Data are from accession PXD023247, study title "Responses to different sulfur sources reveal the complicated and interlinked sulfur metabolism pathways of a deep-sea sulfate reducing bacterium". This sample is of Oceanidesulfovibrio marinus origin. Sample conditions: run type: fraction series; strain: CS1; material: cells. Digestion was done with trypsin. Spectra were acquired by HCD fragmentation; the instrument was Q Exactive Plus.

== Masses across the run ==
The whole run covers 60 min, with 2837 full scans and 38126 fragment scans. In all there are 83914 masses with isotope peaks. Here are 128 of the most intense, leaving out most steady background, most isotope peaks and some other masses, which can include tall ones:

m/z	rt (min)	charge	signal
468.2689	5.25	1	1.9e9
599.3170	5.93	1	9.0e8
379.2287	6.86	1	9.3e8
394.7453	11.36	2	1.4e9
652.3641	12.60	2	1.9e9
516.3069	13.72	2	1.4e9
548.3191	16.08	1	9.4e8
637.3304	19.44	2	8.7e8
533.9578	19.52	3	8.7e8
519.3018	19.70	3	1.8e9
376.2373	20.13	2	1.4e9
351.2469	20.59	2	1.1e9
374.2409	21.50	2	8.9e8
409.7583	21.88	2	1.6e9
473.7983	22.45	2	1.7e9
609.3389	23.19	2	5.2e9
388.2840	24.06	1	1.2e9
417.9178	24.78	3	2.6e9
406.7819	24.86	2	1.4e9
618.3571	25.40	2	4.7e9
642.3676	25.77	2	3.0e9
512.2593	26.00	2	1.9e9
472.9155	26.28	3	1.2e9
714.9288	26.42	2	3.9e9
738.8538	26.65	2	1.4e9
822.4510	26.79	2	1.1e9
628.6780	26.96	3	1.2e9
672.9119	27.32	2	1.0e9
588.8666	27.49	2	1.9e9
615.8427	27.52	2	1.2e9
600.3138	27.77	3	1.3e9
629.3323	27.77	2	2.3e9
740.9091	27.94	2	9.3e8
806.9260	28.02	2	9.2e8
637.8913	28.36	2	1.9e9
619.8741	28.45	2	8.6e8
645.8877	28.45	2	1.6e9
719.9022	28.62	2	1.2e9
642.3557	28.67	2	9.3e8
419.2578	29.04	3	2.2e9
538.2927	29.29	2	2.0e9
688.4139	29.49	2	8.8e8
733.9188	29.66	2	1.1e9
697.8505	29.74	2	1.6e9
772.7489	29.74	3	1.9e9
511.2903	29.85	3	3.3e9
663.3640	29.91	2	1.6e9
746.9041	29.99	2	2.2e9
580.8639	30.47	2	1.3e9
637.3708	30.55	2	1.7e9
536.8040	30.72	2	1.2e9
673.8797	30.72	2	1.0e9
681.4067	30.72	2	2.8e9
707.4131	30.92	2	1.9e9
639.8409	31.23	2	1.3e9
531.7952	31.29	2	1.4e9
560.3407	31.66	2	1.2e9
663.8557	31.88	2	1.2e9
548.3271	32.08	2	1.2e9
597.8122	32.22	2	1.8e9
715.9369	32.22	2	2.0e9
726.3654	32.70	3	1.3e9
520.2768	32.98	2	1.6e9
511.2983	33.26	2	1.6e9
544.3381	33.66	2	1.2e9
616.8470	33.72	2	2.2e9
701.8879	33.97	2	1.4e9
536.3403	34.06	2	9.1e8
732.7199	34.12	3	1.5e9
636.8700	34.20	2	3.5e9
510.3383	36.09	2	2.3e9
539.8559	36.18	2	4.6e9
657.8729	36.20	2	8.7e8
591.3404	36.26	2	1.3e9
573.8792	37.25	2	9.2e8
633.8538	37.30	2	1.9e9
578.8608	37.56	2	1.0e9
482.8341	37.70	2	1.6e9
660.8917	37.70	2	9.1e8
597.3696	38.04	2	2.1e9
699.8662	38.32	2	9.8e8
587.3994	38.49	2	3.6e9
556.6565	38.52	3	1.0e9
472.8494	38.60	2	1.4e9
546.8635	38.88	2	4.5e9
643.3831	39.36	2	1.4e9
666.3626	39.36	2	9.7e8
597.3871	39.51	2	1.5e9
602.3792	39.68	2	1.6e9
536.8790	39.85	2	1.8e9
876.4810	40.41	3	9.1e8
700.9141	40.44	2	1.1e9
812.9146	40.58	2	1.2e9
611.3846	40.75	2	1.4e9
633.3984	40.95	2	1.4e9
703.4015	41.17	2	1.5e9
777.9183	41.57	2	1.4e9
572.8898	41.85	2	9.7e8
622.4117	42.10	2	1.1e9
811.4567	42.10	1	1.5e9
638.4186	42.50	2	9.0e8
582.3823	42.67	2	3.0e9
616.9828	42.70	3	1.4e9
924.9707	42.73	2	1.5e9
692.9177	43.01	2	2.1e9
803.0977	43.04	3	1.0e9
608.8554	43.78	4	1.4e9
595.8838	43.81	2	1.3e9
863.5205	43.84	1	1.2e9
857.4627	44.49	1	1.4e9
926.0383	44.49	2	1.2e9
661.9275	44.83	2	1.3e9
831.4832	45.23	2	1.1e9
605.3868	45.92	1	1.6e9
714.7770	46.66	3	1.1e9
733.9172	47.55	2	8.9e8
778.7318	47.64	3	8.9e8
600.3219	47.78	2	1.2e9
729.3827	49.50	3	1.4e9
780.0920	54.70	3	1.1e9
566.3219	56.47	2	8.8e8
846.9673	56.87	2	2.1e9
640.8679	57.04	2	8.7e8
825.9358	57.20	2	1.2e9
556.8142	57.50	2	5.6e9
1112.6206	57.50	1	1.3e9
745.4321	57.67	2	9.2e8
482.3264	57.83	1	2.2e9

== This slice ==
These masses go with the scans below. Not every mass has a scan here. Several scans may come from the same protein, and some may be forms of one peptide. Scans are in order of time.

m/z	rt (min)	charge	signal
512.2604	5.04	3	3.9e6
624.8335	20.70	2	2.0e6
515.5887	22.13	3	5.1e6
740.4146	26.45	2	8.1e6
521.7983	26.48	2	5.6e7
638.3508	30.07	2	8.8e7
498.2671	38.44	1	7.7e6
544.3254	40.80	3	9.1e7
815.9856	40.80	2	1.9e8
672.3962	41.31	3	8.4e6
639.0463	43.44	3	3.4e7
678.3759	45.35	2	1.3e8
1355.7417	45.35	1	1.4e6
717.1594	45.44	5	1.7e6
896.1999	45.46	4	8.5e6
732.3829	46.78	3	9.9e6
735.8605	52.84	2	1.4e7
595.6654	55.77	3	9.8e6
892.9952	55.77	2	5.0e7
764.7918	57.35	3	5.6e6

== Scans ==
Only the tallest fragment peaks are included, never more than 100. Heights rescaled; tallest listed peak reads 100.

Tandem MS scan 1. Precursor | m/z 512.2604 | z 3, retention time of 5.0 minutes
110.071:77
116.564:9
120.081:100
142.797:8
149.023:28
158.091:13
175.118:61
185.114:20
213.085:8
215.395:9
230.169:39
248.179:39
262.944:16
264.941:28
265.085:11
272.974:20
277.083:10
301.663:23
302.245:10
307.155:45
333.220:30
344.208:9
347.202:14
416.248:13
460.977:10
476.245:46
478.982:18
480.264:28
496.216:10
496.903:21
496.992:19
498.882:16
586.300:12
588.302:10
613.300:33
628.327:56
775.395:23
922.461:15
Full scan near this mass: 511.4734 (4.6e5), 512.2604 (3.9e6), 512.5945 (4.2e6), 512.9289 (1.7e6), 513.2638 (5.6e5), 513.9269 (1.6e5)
Likeliest peptide: [+229.1629]-WPDFFHEATR, probability 0.99
Source protein: Methylenetetrahydrofolate reductase (metF, A0A6P1ZMM6)
Labelled peaks: 110.071 (Imm-H) | 120.081 (Imm-F) | 158.091 (y1-NH3) | 175.118 (y1) | 213.085 (PD internal) | 230.169 (tag ion) | 307.155 (y5^2) | 347.202 (y3) | 416.248 (b1) | 476.245 (y4) | 613.300 (y5) | 628.327 (b3) | 775.395 (b4) | 922.461 (b5)

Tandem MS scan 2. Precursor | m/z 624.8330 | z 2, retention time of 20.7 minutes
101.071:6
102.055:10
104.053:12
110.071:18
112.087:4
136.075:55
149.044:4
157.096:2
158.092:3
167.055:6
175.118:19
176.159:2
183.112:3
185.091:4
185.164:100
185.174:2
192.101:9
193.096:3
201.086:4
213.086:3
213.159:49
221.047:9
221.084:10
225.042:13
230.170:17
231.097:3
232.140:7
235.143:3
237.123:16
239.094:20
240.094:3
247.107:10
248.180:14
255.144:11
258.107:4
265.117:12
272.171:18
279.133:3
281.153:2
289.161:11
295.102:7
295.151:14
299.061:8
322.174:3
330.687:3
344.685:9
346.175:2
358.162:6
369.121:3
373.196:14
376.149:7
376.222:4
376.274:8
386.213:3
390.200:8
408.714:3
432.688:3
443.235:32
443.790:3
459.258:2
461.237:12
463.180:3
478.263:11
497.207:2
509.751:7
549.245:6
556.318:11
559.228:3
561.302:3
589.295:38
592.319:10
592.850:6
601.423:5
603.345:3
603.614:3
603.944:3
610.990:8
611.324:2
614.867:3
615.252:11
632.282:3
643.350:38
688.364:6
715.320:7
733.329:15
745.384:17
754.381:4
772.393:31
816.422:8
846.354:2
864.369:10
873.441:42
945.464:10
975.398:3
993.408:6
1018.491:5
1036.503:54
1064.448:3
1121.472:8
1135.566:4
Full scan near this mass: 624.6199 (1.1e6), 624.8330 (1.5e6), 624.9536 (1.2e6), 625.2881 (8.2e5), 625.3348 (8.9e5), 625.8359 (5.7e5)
Likeliest peptide: LVYTESIGNPR, probability 0.99
Source protein: Aminotransferase class V-fold PLP-dependent enzyme (E8L03_00025, A0ABX6N9W3)
Labelled peaks: 102.055 (Imm-E) | 112.087 (Imm-R-NH3) | 136.075 (Imm-Y) | 158.092 (y1-NH3) | 175.118 (y1) | 185.164 (a2) | 213.086 (TE-H2O internal) | 213.159 (b2) | 231.097 (TE internal) | 237.123 (YT-CO internal) | 247.107 (YT-H2O internal) | 255.144 (y2-NH3) | 265.117 (YT internal) | 272.171 (y2) | 376.222 (b3) | 386.213 (y3) | 443.235 (y4) | 459.258 (b4-H2O) | 509.751 (y9-H2O^2) | 556.318 (y5) | 643.350 (y6) | 754.381 (y7-H2O) | 772.393 (y7) | 873.441 (y8) | 1018.491 (y9-H2O) | 1036.503 (y9) | 1135.566 (y10)

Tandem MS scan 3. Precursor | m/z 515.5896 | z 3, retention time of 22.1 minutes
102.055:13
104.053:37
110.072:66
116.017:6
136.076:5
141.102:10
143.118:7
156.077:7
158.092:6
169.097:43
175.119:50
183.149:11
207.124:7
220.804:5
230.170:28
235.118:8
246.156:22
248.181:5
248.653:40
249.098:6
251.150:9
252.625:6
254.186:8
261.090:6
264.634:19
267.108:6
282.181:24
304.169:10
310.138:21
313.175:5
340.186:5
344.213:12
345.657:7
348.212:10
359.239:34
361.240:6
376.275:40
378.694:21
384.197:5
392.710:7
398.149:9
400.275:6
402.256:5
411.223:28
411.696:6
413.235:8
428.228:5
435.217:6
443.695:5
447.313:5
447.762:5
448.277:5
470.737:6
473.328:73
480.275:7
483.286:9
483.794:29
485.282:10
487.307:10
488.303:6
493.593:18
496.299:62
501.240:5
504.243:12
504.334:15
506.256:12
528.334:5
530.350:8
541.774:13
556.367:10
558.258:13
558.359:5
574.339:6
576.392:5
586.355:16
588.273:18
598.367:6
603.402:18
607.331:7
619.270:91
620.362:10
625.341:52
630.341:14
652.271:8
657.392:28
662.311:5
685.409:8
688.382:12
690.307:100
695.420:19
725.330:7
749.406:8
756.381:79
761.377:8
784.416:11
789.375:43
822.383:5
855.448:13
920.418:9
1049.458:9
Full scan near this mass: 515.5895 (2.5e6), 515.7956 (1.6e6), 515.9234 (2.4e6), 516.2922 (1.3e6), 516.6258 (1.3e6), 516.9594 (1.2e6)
Likeliest peptide: [+229.1629]-NC[+57.0215]DAVMEHLAR, probability 0.99
Source protein: Probable chemoreceptor glutamine deamidase CheD (cheD, A0A6P1ZDF4)
Labelled peaks: 102.055 (Imm-E) | 104.053 (Imm-M) | 110.072 (Imm-H) | 158.092 (y1-NH3) | 175.119 (y1) | 230.170 (tag ion) | 246.156 (y2) | 248.653 (y4^2) | 249.098 (EH-H2O internal) | 251.150 (HL internal) | 261.090 (ME internal) | 267.108 (EH internal) | 304.169 (y5-H2O^2) | 313.175 (y5^2) | 344.213 (b1) | 359.239 (y3) | 378.694 (y6^2) | 398.149 (MEH internal) | 428.228 (y7^2) | 496.299 (y4) | 504.243 (b2) | 607.331 (y5-H2O) | 619.270 (b3) | 625.341 (y5) | 662.311 (a4) | 690.307 (b4) | 756.381 (y6) | 761.377 (a5) | 789.375 (b5) | 855.448 (y7) | 920.418 (b6) | 1049.458 (b7)

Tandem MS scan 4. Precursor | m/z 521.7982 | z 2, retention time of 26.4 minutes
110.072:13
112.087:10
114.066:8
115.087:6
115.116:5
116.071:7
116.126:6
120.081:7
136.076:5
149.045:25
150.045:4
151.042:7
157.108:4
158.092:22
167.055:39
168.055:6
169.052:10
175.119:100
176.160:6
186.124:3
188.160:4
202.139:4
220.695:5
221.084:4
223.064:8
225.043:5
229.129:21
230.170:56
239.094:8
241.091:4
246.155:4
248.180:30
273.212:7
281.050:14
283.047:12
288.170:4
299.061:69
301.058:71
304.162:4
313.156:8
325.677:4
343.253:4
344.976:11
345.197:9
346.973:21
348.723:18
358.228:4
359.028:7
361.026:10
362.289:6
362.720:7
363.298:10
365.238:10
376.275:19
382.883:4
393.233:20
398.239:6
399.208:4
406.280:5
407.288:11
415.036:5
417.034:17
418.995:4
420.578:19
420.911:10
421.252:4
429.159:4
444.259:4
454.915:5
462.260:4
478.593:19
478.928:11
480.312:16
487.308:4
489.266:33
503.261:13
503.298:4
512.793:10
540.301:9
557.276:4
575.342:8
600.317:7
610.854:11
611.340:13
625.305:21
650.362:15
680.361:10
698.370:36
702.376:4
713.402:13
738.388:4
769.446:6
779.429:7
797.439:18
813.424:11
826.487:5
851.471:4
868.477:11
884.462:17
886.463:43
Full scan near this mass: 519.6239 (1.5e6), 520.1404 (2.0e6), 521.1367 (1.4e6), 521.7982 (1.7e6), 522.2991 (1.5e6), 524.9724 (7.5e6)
Likeliest peptide: [+229.1629]-YFASVAR, probability 0.99
Source protein: Aldehyde dehydrogenase (E8L03_11520, A0ABX6NFZ2)
Labelled peaks: 112.087 (Imm-R-NH3) | 120.081 (Imm-F) | 136.076 (Imm-Y) | 157.108 (y1-H2O) | 158.092 (y1-NH3) | 175.119 (y1) | 229.129 (y2-NH3) | 230.170 (tag ion) | 246.155 (y2) | 365.238 (a1) | 393.233 (b1) | 503.298 (y5) | 512.793 (precursor-H2O^2) | 540.301 (b2) | 611.340 (b3) | 650.362 (y6) | 680.361 (b4-H2O) | 698.370 (b4) | 769.446 (a5) | 779.429 (b5-H2O) | 797.439 (b5) | 868.477 (b6)

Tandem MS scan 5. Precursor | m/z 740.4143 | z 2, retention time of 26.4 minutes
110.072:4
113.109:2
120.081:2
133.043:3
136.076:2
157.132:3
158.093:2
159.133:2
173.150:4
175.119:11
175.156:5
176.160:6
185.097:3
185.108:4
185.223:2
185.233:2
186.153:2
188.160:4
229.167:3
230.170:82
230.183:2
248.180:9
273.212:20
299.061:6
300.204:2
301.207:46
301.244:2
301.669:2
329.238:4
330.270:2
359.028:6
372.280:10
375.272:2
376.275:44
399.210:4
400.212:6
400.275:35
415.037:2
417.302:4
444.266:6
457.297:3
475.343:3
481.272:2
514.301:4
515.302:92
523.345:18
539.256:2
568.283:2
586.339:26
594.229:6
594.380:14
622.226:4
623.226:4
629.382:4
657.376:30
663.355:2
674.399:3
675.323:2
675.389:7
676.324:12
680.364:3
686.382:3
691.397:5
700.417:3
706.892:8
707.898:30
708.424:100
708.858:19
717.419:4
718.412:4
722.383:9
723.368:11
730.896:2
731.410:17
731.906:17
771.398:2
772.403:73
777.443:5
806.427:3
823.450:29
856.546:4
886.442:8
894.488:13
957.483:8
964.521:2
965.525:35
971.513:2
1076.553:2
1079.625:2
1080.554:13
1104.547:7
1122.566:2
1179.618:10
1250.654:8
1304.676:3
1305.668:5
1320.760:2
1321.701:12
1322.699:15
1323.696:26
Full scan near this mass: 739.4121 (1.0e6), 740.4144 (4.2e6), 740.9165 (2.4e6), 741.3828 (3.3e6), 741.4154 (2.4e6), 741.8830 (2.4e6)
Likeliest peptide: [+229.1629]-AVDAAN[+0.9840]NAFK[+229.1629], probability 0.99
Source protein: Aldehyde dehydrogenase (E8L03_11520, A0ABX6NFZ2)
Labelled peaks: 120.081 (Imm-F) | 230.170 (tag ion) | 273.212 (a1) | 301.207 (b1) | 372.280 (a2) | 376.275 (y1) | 400.275 (b2) | 515.302 (b3) | 523.345 (y2) | 586.339 (b4) | 594.380 (y3) | 629.382 (a5) | 657.376 (b5) | 691.397 (y4-NH3) | 708.424 (y4) | 731.410 (precursor-H2O^2) | 731.906 (precursor-NH3^2) | 772.403 (b6) | 806.427 (y5-NH3) | 823.450 (y5) | 886.442 (b7) | 894.488 (y6) | 957.483 (b8) | 965.525 (y7) | 1076.553 (a9) | 1080.554 (y8) | 1104.547 (b9) | 1179.618 (y9)

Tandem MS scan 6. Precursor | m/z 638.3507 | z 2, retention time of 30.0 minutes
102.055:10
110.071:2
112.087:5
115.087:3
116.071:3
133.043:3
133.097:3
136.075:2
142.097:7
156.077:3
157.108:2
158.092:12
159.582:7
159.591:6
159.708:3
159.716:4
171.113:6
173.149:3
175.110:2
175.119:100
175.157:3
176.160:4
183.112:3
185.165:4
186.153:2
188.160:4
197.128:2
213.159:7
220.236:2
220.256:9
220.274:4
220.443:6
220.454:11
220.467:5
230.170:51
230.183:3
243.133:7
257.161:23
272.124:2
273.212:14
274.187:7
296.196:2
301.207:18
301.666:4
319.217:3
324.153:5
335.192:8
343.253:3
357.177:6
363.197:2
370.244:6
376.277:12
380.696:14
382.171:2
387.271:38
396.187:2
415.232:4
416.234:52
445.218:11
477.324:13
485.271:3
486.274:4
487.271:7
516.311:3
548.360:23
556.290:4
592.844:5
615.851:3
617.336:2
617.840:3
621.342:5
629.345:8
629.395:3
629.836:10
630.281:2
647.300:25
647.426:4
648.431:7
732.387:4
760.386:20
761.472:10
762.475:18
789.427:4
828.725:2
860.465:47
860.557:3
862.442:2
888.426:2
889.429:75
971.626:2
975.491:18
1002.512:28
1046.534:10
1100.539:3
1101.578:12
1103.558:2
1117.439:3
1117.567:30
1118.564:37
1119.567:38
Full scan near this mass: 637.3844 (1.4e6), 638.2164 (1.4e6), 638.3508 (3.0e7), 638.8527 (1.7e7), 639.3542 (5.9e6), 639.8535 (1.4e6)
Likeliest peptide: [+229.1629]-ADAC[+57.0215]LEIVR, probability 0.99
Source protein: Methylenetetrahydrofolate reductase (metF, A0A6P1ZMM6)
Labelled peaks: 102.055 (Imm-E) | 112.087 (Imm-R-NH3) | 133.043 (Imm-C(cam)) | 157.108 (y1-H2O) | 158.092 (y1-NH3) | 175.119 (y1) | 185.165 (IV-CO internal) | 213.159 (IV internal) | 230.170 (tag ion) | 243.133 (LE internal) | 257.161 (y2-NH3) | 273.212 (a1) | 274.187 (y2) | 301.207 (b1) | 370.244 (y3-NH3) | 387.271 (y3) | 416.234 (b2) | 487.271 (b3) | 516.311 (y4) | 629.345 (precursor-H2O^2) | 629.395 (y5) | 629.836 (precursor-NH3^2) | 647.300 (b4) | 732.387 (a5) | 760.386 (b5) | 789.427 (y6) | 860.465 (y7) | 889.429 (b6) | 975.491 (y8) | 1002.512 (b7) | 1101.578 (b8)

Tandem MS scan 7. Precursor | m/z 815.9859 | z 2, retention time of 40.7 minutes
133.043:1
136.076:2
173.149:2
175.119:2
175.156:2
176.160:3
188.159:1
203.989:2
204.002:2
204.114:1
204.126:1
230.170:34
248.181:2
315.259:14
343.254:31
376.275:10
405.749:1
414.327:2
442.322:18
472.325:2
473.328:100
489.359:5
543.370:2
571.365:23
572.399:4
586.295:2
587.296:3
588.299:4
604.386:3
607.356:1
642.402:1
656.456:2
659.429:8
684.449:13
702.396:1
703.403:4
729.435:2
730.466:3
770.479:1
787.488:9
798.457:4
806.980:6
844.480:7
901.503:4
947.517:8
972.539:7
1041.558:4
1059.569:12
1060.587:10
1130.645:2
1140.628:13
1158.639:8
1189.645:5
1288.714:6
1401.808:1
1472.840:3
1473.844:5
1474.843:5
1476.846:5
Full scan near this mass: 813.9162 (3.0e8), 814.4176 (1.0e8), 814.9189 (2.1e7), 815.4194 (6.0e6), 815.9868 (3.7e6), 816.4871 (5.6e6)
Likeliest peptide: [+229.1629]-IVELC[+57.0215]GASVPK[+229.1629], probability 0.99
Source protein: Methylenetetrahydrofolate reductase (metF, A0A6P1ZMM6)
Labelled peaks: 133.043 (Imm-C(cam)) | 230.170 (tag ion) | 315.259 (a1) | 343.254 (b1) | 376.275 (y1) | 414.327 (a2) | 442.322 (b2) | 473.328 (y2) | 543.370 (a3) | 571.365 (b3) | 572.399 (y3) | 642.402 (y4-NH3) | 656.456 (a4) | 659.429 (y4) | 684.449 (b4) | 730.466 (y5) | 787.488 (y6) | 806.980 (precursor-H2O^2) | 844.480 (b5) | 901.503 (b6) | 947.517 (y7) | 972.539 (b7) | 1041.558 (b8-H2O) | 1059.569 (b8) | 1130.645 (a9) | 1140.628 (b9-H2O) | 1158.639 (b9) | 1189.645 (y9) | 1288.714 (y10)

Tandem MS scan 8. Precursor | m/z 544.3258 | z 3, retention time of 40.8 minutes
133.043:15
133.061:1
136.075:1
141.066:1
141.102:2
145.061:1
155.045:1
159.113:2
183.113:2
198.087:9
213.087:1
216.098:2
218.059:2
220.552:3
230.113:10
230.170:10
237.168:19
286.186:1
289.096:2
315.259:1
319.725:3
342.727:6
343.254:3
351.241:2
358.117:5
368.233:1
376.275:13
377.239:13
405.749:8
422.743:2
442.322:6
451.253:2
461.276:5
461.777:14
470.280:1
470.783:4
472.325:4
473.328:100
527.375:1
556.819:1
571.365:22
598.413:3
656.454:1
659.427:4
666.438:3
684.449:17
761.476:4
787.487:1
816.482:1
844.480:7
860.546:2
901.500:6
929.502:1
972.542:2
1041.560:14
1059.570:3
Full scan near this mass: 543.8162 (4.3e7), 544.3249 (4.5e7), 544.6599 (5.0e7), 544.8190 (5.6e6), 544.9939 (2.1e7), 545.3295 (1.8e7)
Same neutral mass as scan 7, in a different charge state and at about the same time. Shared peaks include scan 7's b5, b6, b7, b8, y1, y2, y4 and y6.
Likeliest peptide: [+229.1629]-IVELC[+57.0215]GASVPK[+229.1629], probability 0.99
Source protein: Methylenetetrahydrofolate reductase (metF, A0A6P1ZMM6)
Labelled peaks: 133.043 (Imm-C(cam)) | 198.087 (GAS-H2O internal) | 216.098 (GAS internal) | 218.059 (C[+57.0215]G internal) | 230.170 (tag ion) | 237.168 (y2^2) | 289.096 (C[+57.0215]GA internal) | 315.259 (a1) | 343.254 (b1) | 376.275 (y1) | 442.322 (b2) | 473.328 (y2) | 571.365 (b3) | 656.454 (a4) | 659.427 (y4) | 666.438 (b4-H2O) | 684.449 (b4) | 787.487 (y6) | 816.482 (a5) | 844.480 (b5) | 901.500 (b6) | 929.502 (y7-H2O) | 972.542 (b7) | 1041.560 (b8-H2O) | 1059.570 (b8)

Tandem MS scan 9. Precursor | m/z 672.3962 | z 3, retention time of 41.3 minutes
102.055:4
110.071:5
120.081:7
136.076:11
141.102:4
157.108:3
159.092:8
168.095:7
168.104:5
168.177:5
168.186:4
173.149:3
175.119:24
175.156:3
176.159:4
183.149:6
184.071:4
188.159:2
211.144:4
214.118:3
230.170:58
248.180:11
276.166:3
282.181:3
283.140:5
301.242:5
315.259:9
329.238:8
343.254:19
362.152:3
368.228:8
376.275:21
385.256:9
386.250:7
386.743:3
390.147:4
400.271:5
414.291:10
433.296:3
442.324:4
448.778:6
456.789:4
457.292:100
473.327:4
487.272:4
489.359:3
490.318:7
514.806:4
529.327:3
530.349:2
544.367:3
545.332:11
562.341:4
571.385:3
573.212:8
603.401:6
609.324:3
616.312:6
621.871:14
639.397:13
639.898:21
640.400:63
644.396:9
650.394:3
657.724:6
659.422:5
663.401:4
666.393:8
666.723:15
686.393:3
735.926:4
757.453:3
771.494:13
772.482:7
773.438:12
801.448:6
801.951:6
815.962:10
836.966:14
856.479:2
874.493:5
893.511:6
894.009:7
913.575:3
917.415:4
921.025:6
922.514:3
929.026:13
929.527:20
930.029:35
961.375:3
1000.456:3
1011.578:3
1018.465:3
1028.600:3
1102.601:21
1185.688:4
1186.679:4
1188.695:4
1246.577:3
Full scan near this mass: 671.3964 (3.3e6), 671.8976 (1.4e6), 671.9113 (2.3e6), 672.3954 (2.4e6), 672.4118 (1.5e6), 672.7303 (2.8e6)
Likeliest peptide: [+229.1629]-LAMVETLDNGK[+229.1629]PIR, probability 0.99
Source protein: Aldehyde dehydrogenase (E8L03_11520, A0ABX6NFZ2)
Labelled peaks: 102.055 (Imm-E) | 157.108 (y1-H2O) | 175.119 (y1) | 230.170 (tag ion) | 315.259 (a1) | 343.254 (b1) | 368.228 (y3-NH3) | 385.256 (y3) | 400.271 (y5^2) | 414.291 (b2) | 448.778 (y6-NH3^2) | 457.292 (y6^2) | 514.806 (y7^2) | 529.327 (NGK[+229.1629] internal) | 545.332 (b3) | 562.341 (y8-H2O^2) | 621.871 (y9^2) | 644.396 (b4) | 666.393 (precursor-H2O^3) | 666.723 (precursor-NH3^3) | 686.393 (y10^2) | 735.926 (y11^2) | 773.438 (b5) | 801.448 (y12^2) | 801.951 (y12^2 M+1) | 815.962 (b11^2) | 836.966 (y13^2) | 856.479 (b6-H2O) | 874.493 (b6) | 913.575 (y6) | 921.025 (b13^2) | 1011.578 (y7-NH3) | 1028.600 (y7) | 1102.601 (b8)

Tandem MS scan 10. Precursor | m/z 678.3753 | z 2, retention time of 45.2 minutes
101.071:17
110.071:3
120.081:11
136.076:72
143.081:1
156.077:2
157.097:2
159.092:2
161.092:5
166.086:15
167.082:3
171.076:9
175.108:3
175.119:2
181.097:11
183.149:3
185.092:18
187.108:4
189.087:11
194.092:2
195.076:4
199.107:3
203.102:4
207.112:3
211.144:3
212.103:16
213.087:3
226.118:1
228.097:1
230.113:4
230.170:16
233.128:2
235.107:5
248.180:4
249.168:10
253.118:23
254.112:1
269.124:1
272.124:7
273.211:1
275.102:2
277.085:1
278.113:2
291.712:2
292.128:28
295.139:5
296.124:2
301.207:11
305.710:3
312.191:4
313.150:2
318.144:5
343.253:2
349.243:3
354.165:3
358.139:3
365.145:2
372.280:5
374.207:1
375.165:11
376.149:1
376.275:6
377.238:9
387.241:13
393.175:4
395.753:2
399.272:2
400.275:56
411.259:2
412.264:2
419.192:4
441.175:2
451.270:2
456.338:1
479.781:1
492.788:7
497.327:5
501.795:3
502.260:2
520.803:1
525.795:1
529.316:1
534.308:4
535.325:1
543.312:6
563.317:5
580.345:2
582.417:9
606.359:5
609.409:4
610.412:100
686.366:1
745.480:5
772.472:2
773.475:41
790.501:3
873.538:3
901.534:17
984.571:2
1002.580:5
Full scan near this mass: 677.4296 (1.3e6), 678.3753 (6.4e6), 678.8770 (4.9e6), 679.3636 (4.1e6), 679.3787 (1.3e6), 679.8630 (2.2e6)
Likeliest peptide: [+229.1629]-AVPIYQTTSF, probability 0.99
Source protein: Aminotransferase class V-fold PLP-dependent enzyme (E8L03_00025, A0ABX6N9W3)
Labelled peaks: 101.071 (Imm-Q) | 120.081 (Imm-F) | 136.076 (Imm-Y) | 161.092 (TS-CO internal) | 166.086 (y1) | 171.076 (TS-H2O internal) | 175.108 (TT-CO internal) | 183.149 (PI-CO internal) | 185.092 (TT-H2O internal) | 189.087 (TS internal) | 203.102 (TT internal) | 211.144 (PI internal) | 212.103 (QT-H2O internal) | 230.113 (QT internal) | 230.170 (tag ion) | 235.107 (y2-H2O) | 253.118 (y2) | 273.211 (a1) | 292.128 (YQ internal) | 301.207 (b1) | 354.165 (y3) | 372.280 (a2) | 374.207 (PIY internal) | 375.165 (YQT-H2O internal) | 393.175 (YQT internal) | 400.275 (b2) | 497.327 (b3) | 582.417 (a4) | 610.412 (b4) | 745.480 (a5) | 773.475 (b5) | 873.538 (a6) | 901.534 (b6) | 984.571 (b7-H2O) | 1002.580 (b7)

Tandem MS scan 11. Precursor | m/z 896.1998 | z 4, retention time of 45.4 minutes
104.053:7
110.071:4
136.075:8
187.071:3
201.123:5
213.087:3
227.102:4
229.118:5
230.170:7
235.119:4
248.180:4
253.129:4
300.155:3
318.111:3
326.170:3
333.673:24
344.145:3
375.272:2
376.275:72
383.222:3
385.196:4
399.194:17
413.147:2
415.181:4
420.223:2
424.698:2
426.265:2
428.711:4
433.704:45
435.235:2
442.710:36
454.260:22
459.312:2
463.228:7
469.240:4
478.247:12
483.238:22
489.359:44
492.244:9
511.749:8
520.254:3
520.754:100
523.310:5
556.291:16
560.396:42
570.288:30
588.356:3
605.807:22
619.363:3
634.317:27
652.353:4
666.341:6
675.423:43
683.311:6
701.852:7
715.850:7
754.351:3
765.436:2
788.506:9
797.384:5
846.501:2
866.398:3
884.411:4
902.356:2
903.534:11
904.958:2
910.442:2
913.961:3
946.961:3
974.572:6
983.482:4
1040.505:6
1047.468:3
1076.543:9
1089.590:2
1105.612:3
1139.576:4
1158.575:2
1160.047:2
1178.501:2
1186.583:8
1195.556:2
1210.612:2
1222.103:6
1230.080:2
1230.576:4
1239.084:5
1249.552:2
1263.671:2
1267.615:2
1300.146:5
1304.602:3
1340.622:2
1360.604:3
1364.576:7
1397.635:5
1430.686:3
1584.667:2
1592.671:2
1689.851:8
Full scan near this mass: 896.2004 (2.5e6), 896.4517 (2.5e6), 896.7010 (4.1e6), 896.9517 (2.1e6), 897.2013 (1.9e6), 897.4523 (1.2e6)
Likeliest peptide: [+229.1629]-SHPDMSVGVAGYPEVHPEAESAMADLDALK[+229.1629], probability 0.99
Source protein: Methylenetetrahydrofolate reductase (metF, A0A6P1ZMM6)
Labelled peaks: 104.053 (Imm-M) | 110.071 (Imm-H) | 136.075 (Imm-Y) | 187.071 (AD internal) | 201.123 (EV-CO internal) | 213.087 (PD internal) | 227.102 (PE internal) | 229.118 (EV internal) | 230.170 (tag ion) | 235.119 (HP internal) | 300.155 (ADL internal) | 318.111 (MAD internal) | 326.170 (PEV internal) | 333.673 (b4^2) | 344.145 (DLD internal) | 376.275 (y1) | 399.194 (b5^2) | 415.181 (ADLD internal) | 426.265 (a2) | 433.704 (b6-H2O^2) | 442.710 (b6^2) | 454.260 (b2) | 463.228 (PEVH internal) | 483.238 (b7-H2O^2) | 489.359 (y2) | 492.244 (b7^2) | 511.749 (b8-H2O^2) | 520.754 (b8^2) | 560.396 (y3) | 570.288 (b9^2) | 605.807 (b10^2) | 634.317 (b11^2) | 666.341 (b4) | 675.423 (y4) | 715.850 (b12^2) | 788.506 (y5) | 797.384 (b5) | 866.398 (b6-H2O) | 884.411 (b6) | 903.534 (y6) | 904.958 (y15-H2O^2) | 913.961 (y15^2) | 946.961 (b16^2) | 974.572 (y7) | 983.482 (b7) | 1040.505 (b8) | 1076.543 (y18^2) | 1105.612 (y8) | 1139.576 (b9) | 1160.047 (b20^2) | 1186.583 (y20^2) | 1210.612 (b10) | 1222.103 (y21^2) | 1230.080 (b22-H2O^2) | 1230.576 (b22-H2O^2 M+1) | 1239.084 (b22^2) | 1263.671 (y10) | 1300.146 (y23^2) | 1304.602 (b23^2) | 1397.635 (b25^2) | 1430.686 (b12) | 1689.851 (y14)

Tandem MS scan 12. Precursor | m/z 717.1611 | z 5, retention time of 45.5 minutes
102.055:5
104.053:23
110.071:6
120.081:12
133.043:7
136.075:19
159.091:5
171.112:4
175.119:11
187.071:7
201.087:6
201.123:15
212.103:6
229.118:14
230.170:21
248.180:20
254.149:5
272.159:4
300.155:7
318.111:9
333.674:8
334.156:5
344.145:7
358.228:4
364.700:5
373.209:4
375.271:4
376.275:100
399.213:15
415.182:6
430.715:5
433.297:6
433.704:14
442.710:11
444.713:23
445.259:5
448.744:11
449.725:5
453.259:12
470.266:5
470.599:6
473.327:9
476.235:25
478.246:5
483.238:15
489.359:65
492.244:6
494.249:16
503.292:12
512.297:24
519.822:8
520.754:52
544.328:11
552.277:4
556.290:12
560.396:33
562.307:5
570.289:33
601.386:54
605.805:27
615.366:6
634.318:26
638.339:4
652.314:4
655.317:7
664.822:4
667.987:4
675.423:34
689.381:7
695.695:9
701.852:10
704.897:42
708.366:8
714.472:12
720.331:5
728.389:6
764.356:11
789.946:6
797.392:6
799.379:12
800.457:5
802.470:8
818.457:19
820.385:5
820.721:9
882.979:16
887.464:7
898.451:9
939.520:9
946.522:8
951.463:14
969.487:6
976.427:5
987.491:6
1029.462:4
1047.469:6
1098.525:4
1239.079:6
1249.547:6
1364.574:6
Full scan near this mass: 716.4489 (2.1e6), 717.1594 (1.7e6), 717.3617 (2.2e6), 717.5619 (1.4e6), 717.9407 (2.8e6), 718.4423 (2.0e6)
The same neutral mass as scan 11, in a different charge state and at about the same time. The peaks in common include that scan's b9^2, b10^2, b11^2, b22^2, y1, y2, y3 and y4.
Likeliest peptide: [+229.1629]-SHPDMSVGVAGYPEVHPEAESAMADLDALK[+229.1629], probability 0.90
Source protein: Methylenetetrahydrofolate reductase (metF, A0A6P1ZMM6)
Labelled peaks: 102.055 (Imm-E) | 104.053 (Imm-M) | 110.071 (Imm-H) | 136.075 (Imm-Y) | 230.170 (tag ion) | 300.155 (ADL internal) | 318.111 (MAD internal) | 333.674 (b4^2) | 344.145 (DLD internal) | 376.275 (y1) | 415.182 (ADLD internal) | 433.704 (b6-H2O^2) | 442.710 (b6^2) | 483.238 (b7-H2O^2) | 489.359 (y2) | 492.244 (b7^2) | 520.754 (b8^2) | 560.396 (y3) | 570.289 (b9^2) | 605.805 (b10^2) | 634.318 (b11^2) | 675.423 (y4) | 1239.079 (b22^2)
Likely co-fragmented peptide: [+229.1629]-YSGDFVAEQTVTTVALPSEDM[+15.9949]K[+229.1629], 4+, precursor 716.37. Ions: 638.339 (y3) | 652.314 (b4) | 799.379 (b5) | 898.451 (b6) | 951.463 (y6) | 969.487 (b7) | 1098.525 (b8)

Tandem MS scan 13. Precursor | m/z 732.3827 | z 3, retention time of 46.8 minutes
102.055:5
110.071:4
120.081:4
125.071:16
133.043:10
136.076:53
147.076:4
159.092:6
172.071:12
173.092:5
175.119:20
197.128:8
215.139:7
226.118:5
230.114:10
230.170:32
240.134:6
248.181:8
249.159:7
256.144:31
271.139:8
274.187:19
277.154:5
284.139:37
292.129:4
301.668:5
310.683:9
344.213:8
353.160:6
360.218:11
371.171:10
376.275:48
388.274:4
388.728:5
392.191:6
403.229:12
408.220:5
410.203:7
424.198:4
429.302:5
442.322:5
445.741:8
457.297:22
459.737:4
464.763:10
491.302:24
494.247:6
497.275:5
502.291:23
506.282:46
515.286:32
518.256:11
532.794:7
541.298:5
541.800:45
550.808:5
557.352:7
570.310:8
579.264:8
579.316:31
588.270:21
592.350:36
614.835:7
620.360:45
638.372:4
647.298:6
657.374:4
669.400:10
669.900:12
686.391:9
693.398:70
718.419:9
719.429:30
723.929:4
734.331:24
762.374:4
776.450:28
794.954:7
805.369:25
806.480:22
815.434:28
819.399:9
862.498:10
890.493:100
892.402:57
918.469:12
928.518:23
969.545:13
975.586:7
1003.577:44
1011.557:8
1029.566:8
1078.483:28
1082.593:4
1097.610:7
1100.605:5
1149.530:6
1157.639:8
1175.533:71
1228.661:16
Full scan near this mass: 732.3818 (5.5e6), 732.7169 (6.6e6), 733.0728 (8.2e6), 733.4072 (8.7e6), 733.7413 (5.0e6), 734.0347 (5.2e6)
Likeliest peptide: none found

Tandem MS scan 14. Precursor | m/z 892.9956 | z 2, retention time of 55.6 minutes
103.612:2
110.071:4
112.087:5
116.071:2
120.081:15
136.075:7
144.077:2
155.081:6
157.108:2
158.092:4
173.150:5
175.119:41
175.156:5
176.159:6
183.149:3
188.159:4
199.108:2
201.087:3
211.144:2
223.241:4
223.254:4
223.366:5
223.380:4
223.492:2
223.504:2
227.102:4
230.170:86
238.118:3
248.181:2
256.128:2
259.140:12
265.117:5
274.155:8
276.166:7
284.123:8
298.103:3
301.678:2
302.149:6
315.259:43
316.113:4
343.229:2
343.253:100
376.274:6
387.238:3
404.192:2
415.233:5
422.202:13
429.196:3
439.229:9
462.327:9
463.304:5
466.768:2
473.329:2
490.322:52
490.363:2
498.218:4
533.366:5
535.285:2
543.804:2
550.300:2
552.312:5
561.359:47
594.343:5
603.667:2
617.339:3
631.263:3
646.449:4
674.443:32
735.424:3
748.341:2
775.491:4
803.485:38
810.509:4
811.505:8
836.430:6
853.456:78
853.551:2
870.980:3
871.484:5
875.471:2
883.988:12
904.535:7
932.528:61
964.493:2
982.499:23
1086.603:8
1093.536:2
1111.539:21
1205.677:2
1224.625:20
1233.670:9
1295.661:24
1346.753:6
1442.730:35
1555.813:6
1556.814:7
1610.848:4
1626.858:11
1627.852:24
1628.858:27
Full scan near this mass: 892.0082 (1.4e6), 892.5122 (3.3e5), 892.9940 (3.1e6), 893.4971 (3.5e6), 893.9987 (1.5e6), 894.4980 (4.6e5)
Likeliest peptide: [+229.1629]-LFALEEPGFIYTR, probability 0.99
Source protein: Aminotransferase class V-fold PLP-dependent enzyme (E8L03_00025, A0ABX6N9W3)
Labelled peaks: 112.087 (Imm-R-NH3) | 120.081 (Imm-F) | 136.075 (Imm-Y) | 155.081 (PG internal) | 157.108 (y1-H2O) | 158.092 (y1-NH3) | 175.119 (y1) | 199.108 (EP-CO internal) | 227.102 (EP internal) | 230.170 (tag ion) | 259.140 (y2-NH3) | 265.117 (YT internal) | 276.166 (y2) | 284.123 (EPG internal) | 302.149 (PGF internal) | 315.259 (a1) | 343.253 (b1) | 415.233 (PGFI internal) | 422.202 (y3-NH3) | 439.229 (y3) | 462.327 (a2) | 490.322 (b2) | 533.366 (a3) | 535.285 (y4-NH3) | 552.312 (y4) | 561.359 (b3) | 646.449 (a4) | 674.443 (b4) | 775.491 (a5) | 803.485 (b5) | 836.430 (y7-NH3) | 853.456 (y7) | 883.988 (precursor-H2O^2) | 904.535 (a6) | 932.528 (b6) | 964.493 (y8-H2O) | 982.499 (y8) | 1086.603 (b8) | 1093.536 (y9-H2O) | 1111.539 (y9) | 1205.677 (a9) | 1224.625 (y10) | 1233.670 (b9) | 1295.661 (y11) | 1346.753 (b10) | 1442.730 (y12)

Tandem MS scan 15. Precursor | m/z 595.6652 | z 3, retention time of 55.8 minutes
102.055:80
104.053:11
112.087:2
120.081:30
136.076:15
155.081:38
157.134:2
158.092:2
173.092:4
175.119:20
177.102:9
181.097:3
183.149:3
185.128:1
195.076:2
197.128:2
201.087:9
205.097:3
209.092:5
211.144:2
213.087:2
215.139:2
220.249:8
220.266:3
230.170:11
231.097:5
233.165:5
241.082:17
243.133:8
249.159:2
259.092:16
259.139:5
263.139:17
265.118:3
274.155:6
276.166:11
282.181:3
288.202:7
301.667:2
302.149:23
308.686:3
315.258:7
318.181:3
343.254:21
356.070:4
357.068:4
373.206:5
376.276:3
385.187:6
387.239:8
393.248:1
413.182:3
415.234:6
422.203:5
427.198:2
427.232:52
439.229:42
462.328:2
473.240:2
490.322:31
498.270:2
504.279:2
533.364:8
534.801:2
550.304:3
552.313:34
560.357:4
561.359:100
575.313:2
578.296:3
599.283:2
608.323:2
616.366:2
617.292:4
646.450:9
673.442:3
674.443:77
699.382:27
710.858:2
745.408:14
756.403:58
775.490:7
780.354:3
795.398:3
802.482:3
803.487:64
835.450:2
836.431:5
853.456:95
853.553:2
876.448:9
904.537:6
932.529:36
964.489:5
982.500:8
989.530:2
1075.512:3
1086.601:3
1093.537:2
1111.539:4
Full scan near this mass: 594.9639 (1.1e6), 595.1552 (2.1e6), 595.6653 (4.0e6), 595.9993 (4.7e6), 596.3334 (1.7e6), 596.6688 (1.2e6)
The same neutral mass as scan 14, at another charge and at about the same time. The peaks in common include scan 14's b8, y1, y2, y3, y4, y7, y8 and y9.
Likeliest peptide: [+229.1629]-LFALEEPGFIYTR, probability 0.99
Source protein: Aminotransferase class V-fold PLP-dependent enzyme (E8L03_00025, A0ABX6N9W3)
Labelled peaks: 102.055 (Imm-E) | 112.087 (Imm-R-NH3) | 120.081 (Imm-F) | 136.076 (Imm-Y) | 155.081 (PG internal) | 157.134 (AL-CO internal) | 158.092 (y1-NH3) | 175.119 (y1) | 177.102 (GF-CO internal) | 185.128 (AL internal) | 205.097 (GF internal) | 215.139 (LE-CO internal) | 230.170 (tag ion) | 231.097 (EE-CO internal) | 241.082 (EE-H2O internal) | 243.133 (LE internal) | 259.092 (EE internal) | 259.139 (y2-NH3) | 265.118 (YT internal) | 276.166 (y2) | 302.149 (PGF internal) | 315.258 (a1) | 318.181 (GFI internal) | 343.254 (b1) | 415.234 (PGFI internal) | 422.203 (y3-NH3) | 427.232 (y7^2) | 439.229 (y3) | 462.328 (a2) | 490.322 (b2) | 533.364 (a3) | 552.313 (y4) | 561.359 (b3) | 578.296 (PGFIY internal) | 646.450 (a4) | 674.443 (b4) | 699.382 (y5) | 756.403 (y6) | 775.490 (a5) | 803.487 (b5) | 835.450 (y7-H2O) | 836.431 (y7-NH3) | 853.456 (y7) | 904.537 (a6) | 932.529 (b6) | 964.489 (y8-H2O) | 982.500 (y8) | 1086.601 (b8) | 1093.537 (y9-H2O) | 1111.539 (y9)

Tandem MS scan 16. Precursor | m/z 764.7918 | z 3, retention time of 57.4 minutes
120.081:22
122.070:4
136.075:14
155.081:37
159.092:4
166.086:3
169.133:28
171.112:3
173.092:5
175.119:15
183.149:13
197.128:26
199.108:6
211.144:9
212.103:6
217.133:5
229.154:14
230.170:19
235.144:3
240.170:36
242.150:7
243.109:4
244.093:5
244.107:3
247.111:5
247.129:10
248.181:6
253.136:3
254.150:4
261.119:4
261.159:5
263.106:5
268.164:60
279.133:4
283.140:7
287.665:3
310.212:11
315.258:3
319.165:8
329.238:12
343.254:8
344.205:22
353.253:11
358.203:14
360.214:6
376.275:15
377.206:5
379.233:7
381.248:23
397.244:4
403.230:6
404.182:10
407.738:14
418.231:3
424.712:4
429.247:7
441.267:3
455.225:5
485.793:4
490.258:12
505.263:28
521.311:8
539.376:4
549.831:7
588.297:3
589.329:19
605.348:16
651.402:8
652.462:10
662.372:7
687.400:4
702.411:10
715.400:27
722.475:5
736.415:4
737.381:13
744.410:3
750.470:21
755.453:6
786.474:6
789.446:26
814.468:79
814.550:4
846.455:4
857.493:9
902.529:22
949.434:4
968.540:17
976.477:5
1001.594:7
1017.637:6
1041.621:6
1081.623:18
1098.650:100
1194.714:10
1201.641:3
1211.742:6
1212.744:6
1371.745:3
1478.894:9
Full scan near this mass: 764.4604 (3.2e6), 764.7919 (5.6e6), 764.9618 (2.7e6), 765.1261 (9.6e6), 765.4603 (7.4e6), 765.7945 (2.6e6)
Likeliest peptide: [+229.1629]-M[+15.9949]QPIVPGILPVLSLVSVER, probability 0.99
Source protein: Methylenetetrahydrofolate reductase (metF, A0A6P1ZMM6)
Labelled peaks: 175.119 (y1) | 230.170 (tag ion) | 254.150 (VPG internal) | 268.164 (PGI internal) | 310.212 (PIV internal) | 377.206 (b1) | 381.248 (PGIL internal) | 397.244 (PVLS internal) | 403.230 (y3) | 441.267 (b2-CH4SO) | 490.258 (y4) | 505.263 (b2) | 549.831 (y10^2) | 589.329 (y5) | 651.402 (b4-CH4SO) | 687.400 (a4) | 702.411 (y6) | 715.400 (b4) | 750.470 (b5-CH4SO) | 786.474 (a5) | 789.446 (y7) | 814.468 (b5) | 902.529 (y8) | 968.540 (b7) | 1001.594 (y9) | 1081.623 (b8) | 1098.650 (y10) | 1194.714 (b9) | 1211.742 (y11) | 1212.744 (y11 M+1) | 1478.894 (y14)

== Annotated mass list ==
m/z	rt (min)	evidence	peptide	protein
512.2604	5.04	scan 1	[+229.1629]-WPDFFHEATR	metF
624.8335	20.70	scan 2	LVYTESIGNPR	Aminotransferase class V-fold PLP-dependent enzyme (A0ABX6N9W3)
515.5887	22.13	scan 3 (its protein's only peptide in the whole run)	[+229.1629]-NC[+57.0215]DAVMEHLAR	cheD (rests on one peptide)
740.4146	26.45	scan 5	[+229.1629]-AVDAAN[+0.9840]NAFK[+229.1629]	Aldehyde dehydrogenase (A0ABX6NFZ2)
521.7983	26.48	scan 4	[+229.1629]-YFASVAR	Aldehyde dehydrogenase (A0ABX6NFZ2)
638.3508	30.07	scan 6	[+229.1629]-ADAC[+57.0215]LEIVR	metF
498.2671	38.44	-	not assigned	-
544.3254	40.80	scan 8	[+229.1629]-IVELC[+57.0215]GASVPK[+229.1629]	metF
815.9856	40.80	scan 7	[+229.1629]-IVELC[+57.0215]GASVPK[+229.1629]	metF
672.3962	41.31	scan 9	[+229.1629]-LAMVETLDNGK[+229.1629]PIR	Aldehyde dehydrogenase (A0ABX6NFZ2)
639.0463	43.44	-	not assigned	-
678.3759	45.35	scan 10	[+229.1629]-AVPIYQTTSF	Aminotransferase class V-fold PLP-dependent enzyme (A0ABX6N9W3)
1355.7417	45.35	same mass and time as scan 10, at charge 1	[+229.1629]-AVPIYQTTSF	Aminotransferase class V-fold PLP-dependent enzyme (A0ABX6N9W3)
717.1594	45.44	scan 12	[+229.1629]-SHPDMSVGVAGYPEVHPEAESAMADLDALK[+229.1629]	metF
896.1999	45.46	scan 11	[+229.1629]-SHPDMSVGVAGYPEVHPEAESAMADLDALK[+229.1629]	metF
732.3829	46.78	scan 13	not assigned	-
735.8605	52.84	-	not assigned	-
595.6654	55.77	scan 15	[+229.1629]-LFALEEPGFIYTR	Aminotransferase class V-fold PLP-dependent enzyme (A0ABX6N9W3)
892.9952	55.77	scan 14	[+229.1629]-LFALEEPGFIYTR	Aminotransferase class V-fold PLP-dependent enzyme (A0ABX6N9W3)
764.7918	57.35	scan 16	[+229.1629]-M[+15.9949]QPIVPGILPVLSLVSVER	metF

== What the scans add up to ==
- Scans 1, 6, 7, 8, 11, 12 and 16: 5 peptides of Methylenetetrahydrofolate reductase (metF, A0A6P1ZMM6). These scans cover residues 27-36, 137-166, 200-229 and 286-294 of its 309 residues.
- Scans 2, 10, 14 and 15: 3 peptides of Aminotransferase class V-fold PLP-dependent enzyme (E8L03_00025, A0ABX6N9W3). These scans cover residues 25-34, 45-57 and 149-159 of its 433 residues.
- Scans 4, 5 and 9: 3 peptides of Aldehyde dehydrogenase (E8L03_11520, A0ABX6NFZ2). These scans cover residues 51-60, 88-101 and 117-123 of its 491 residues.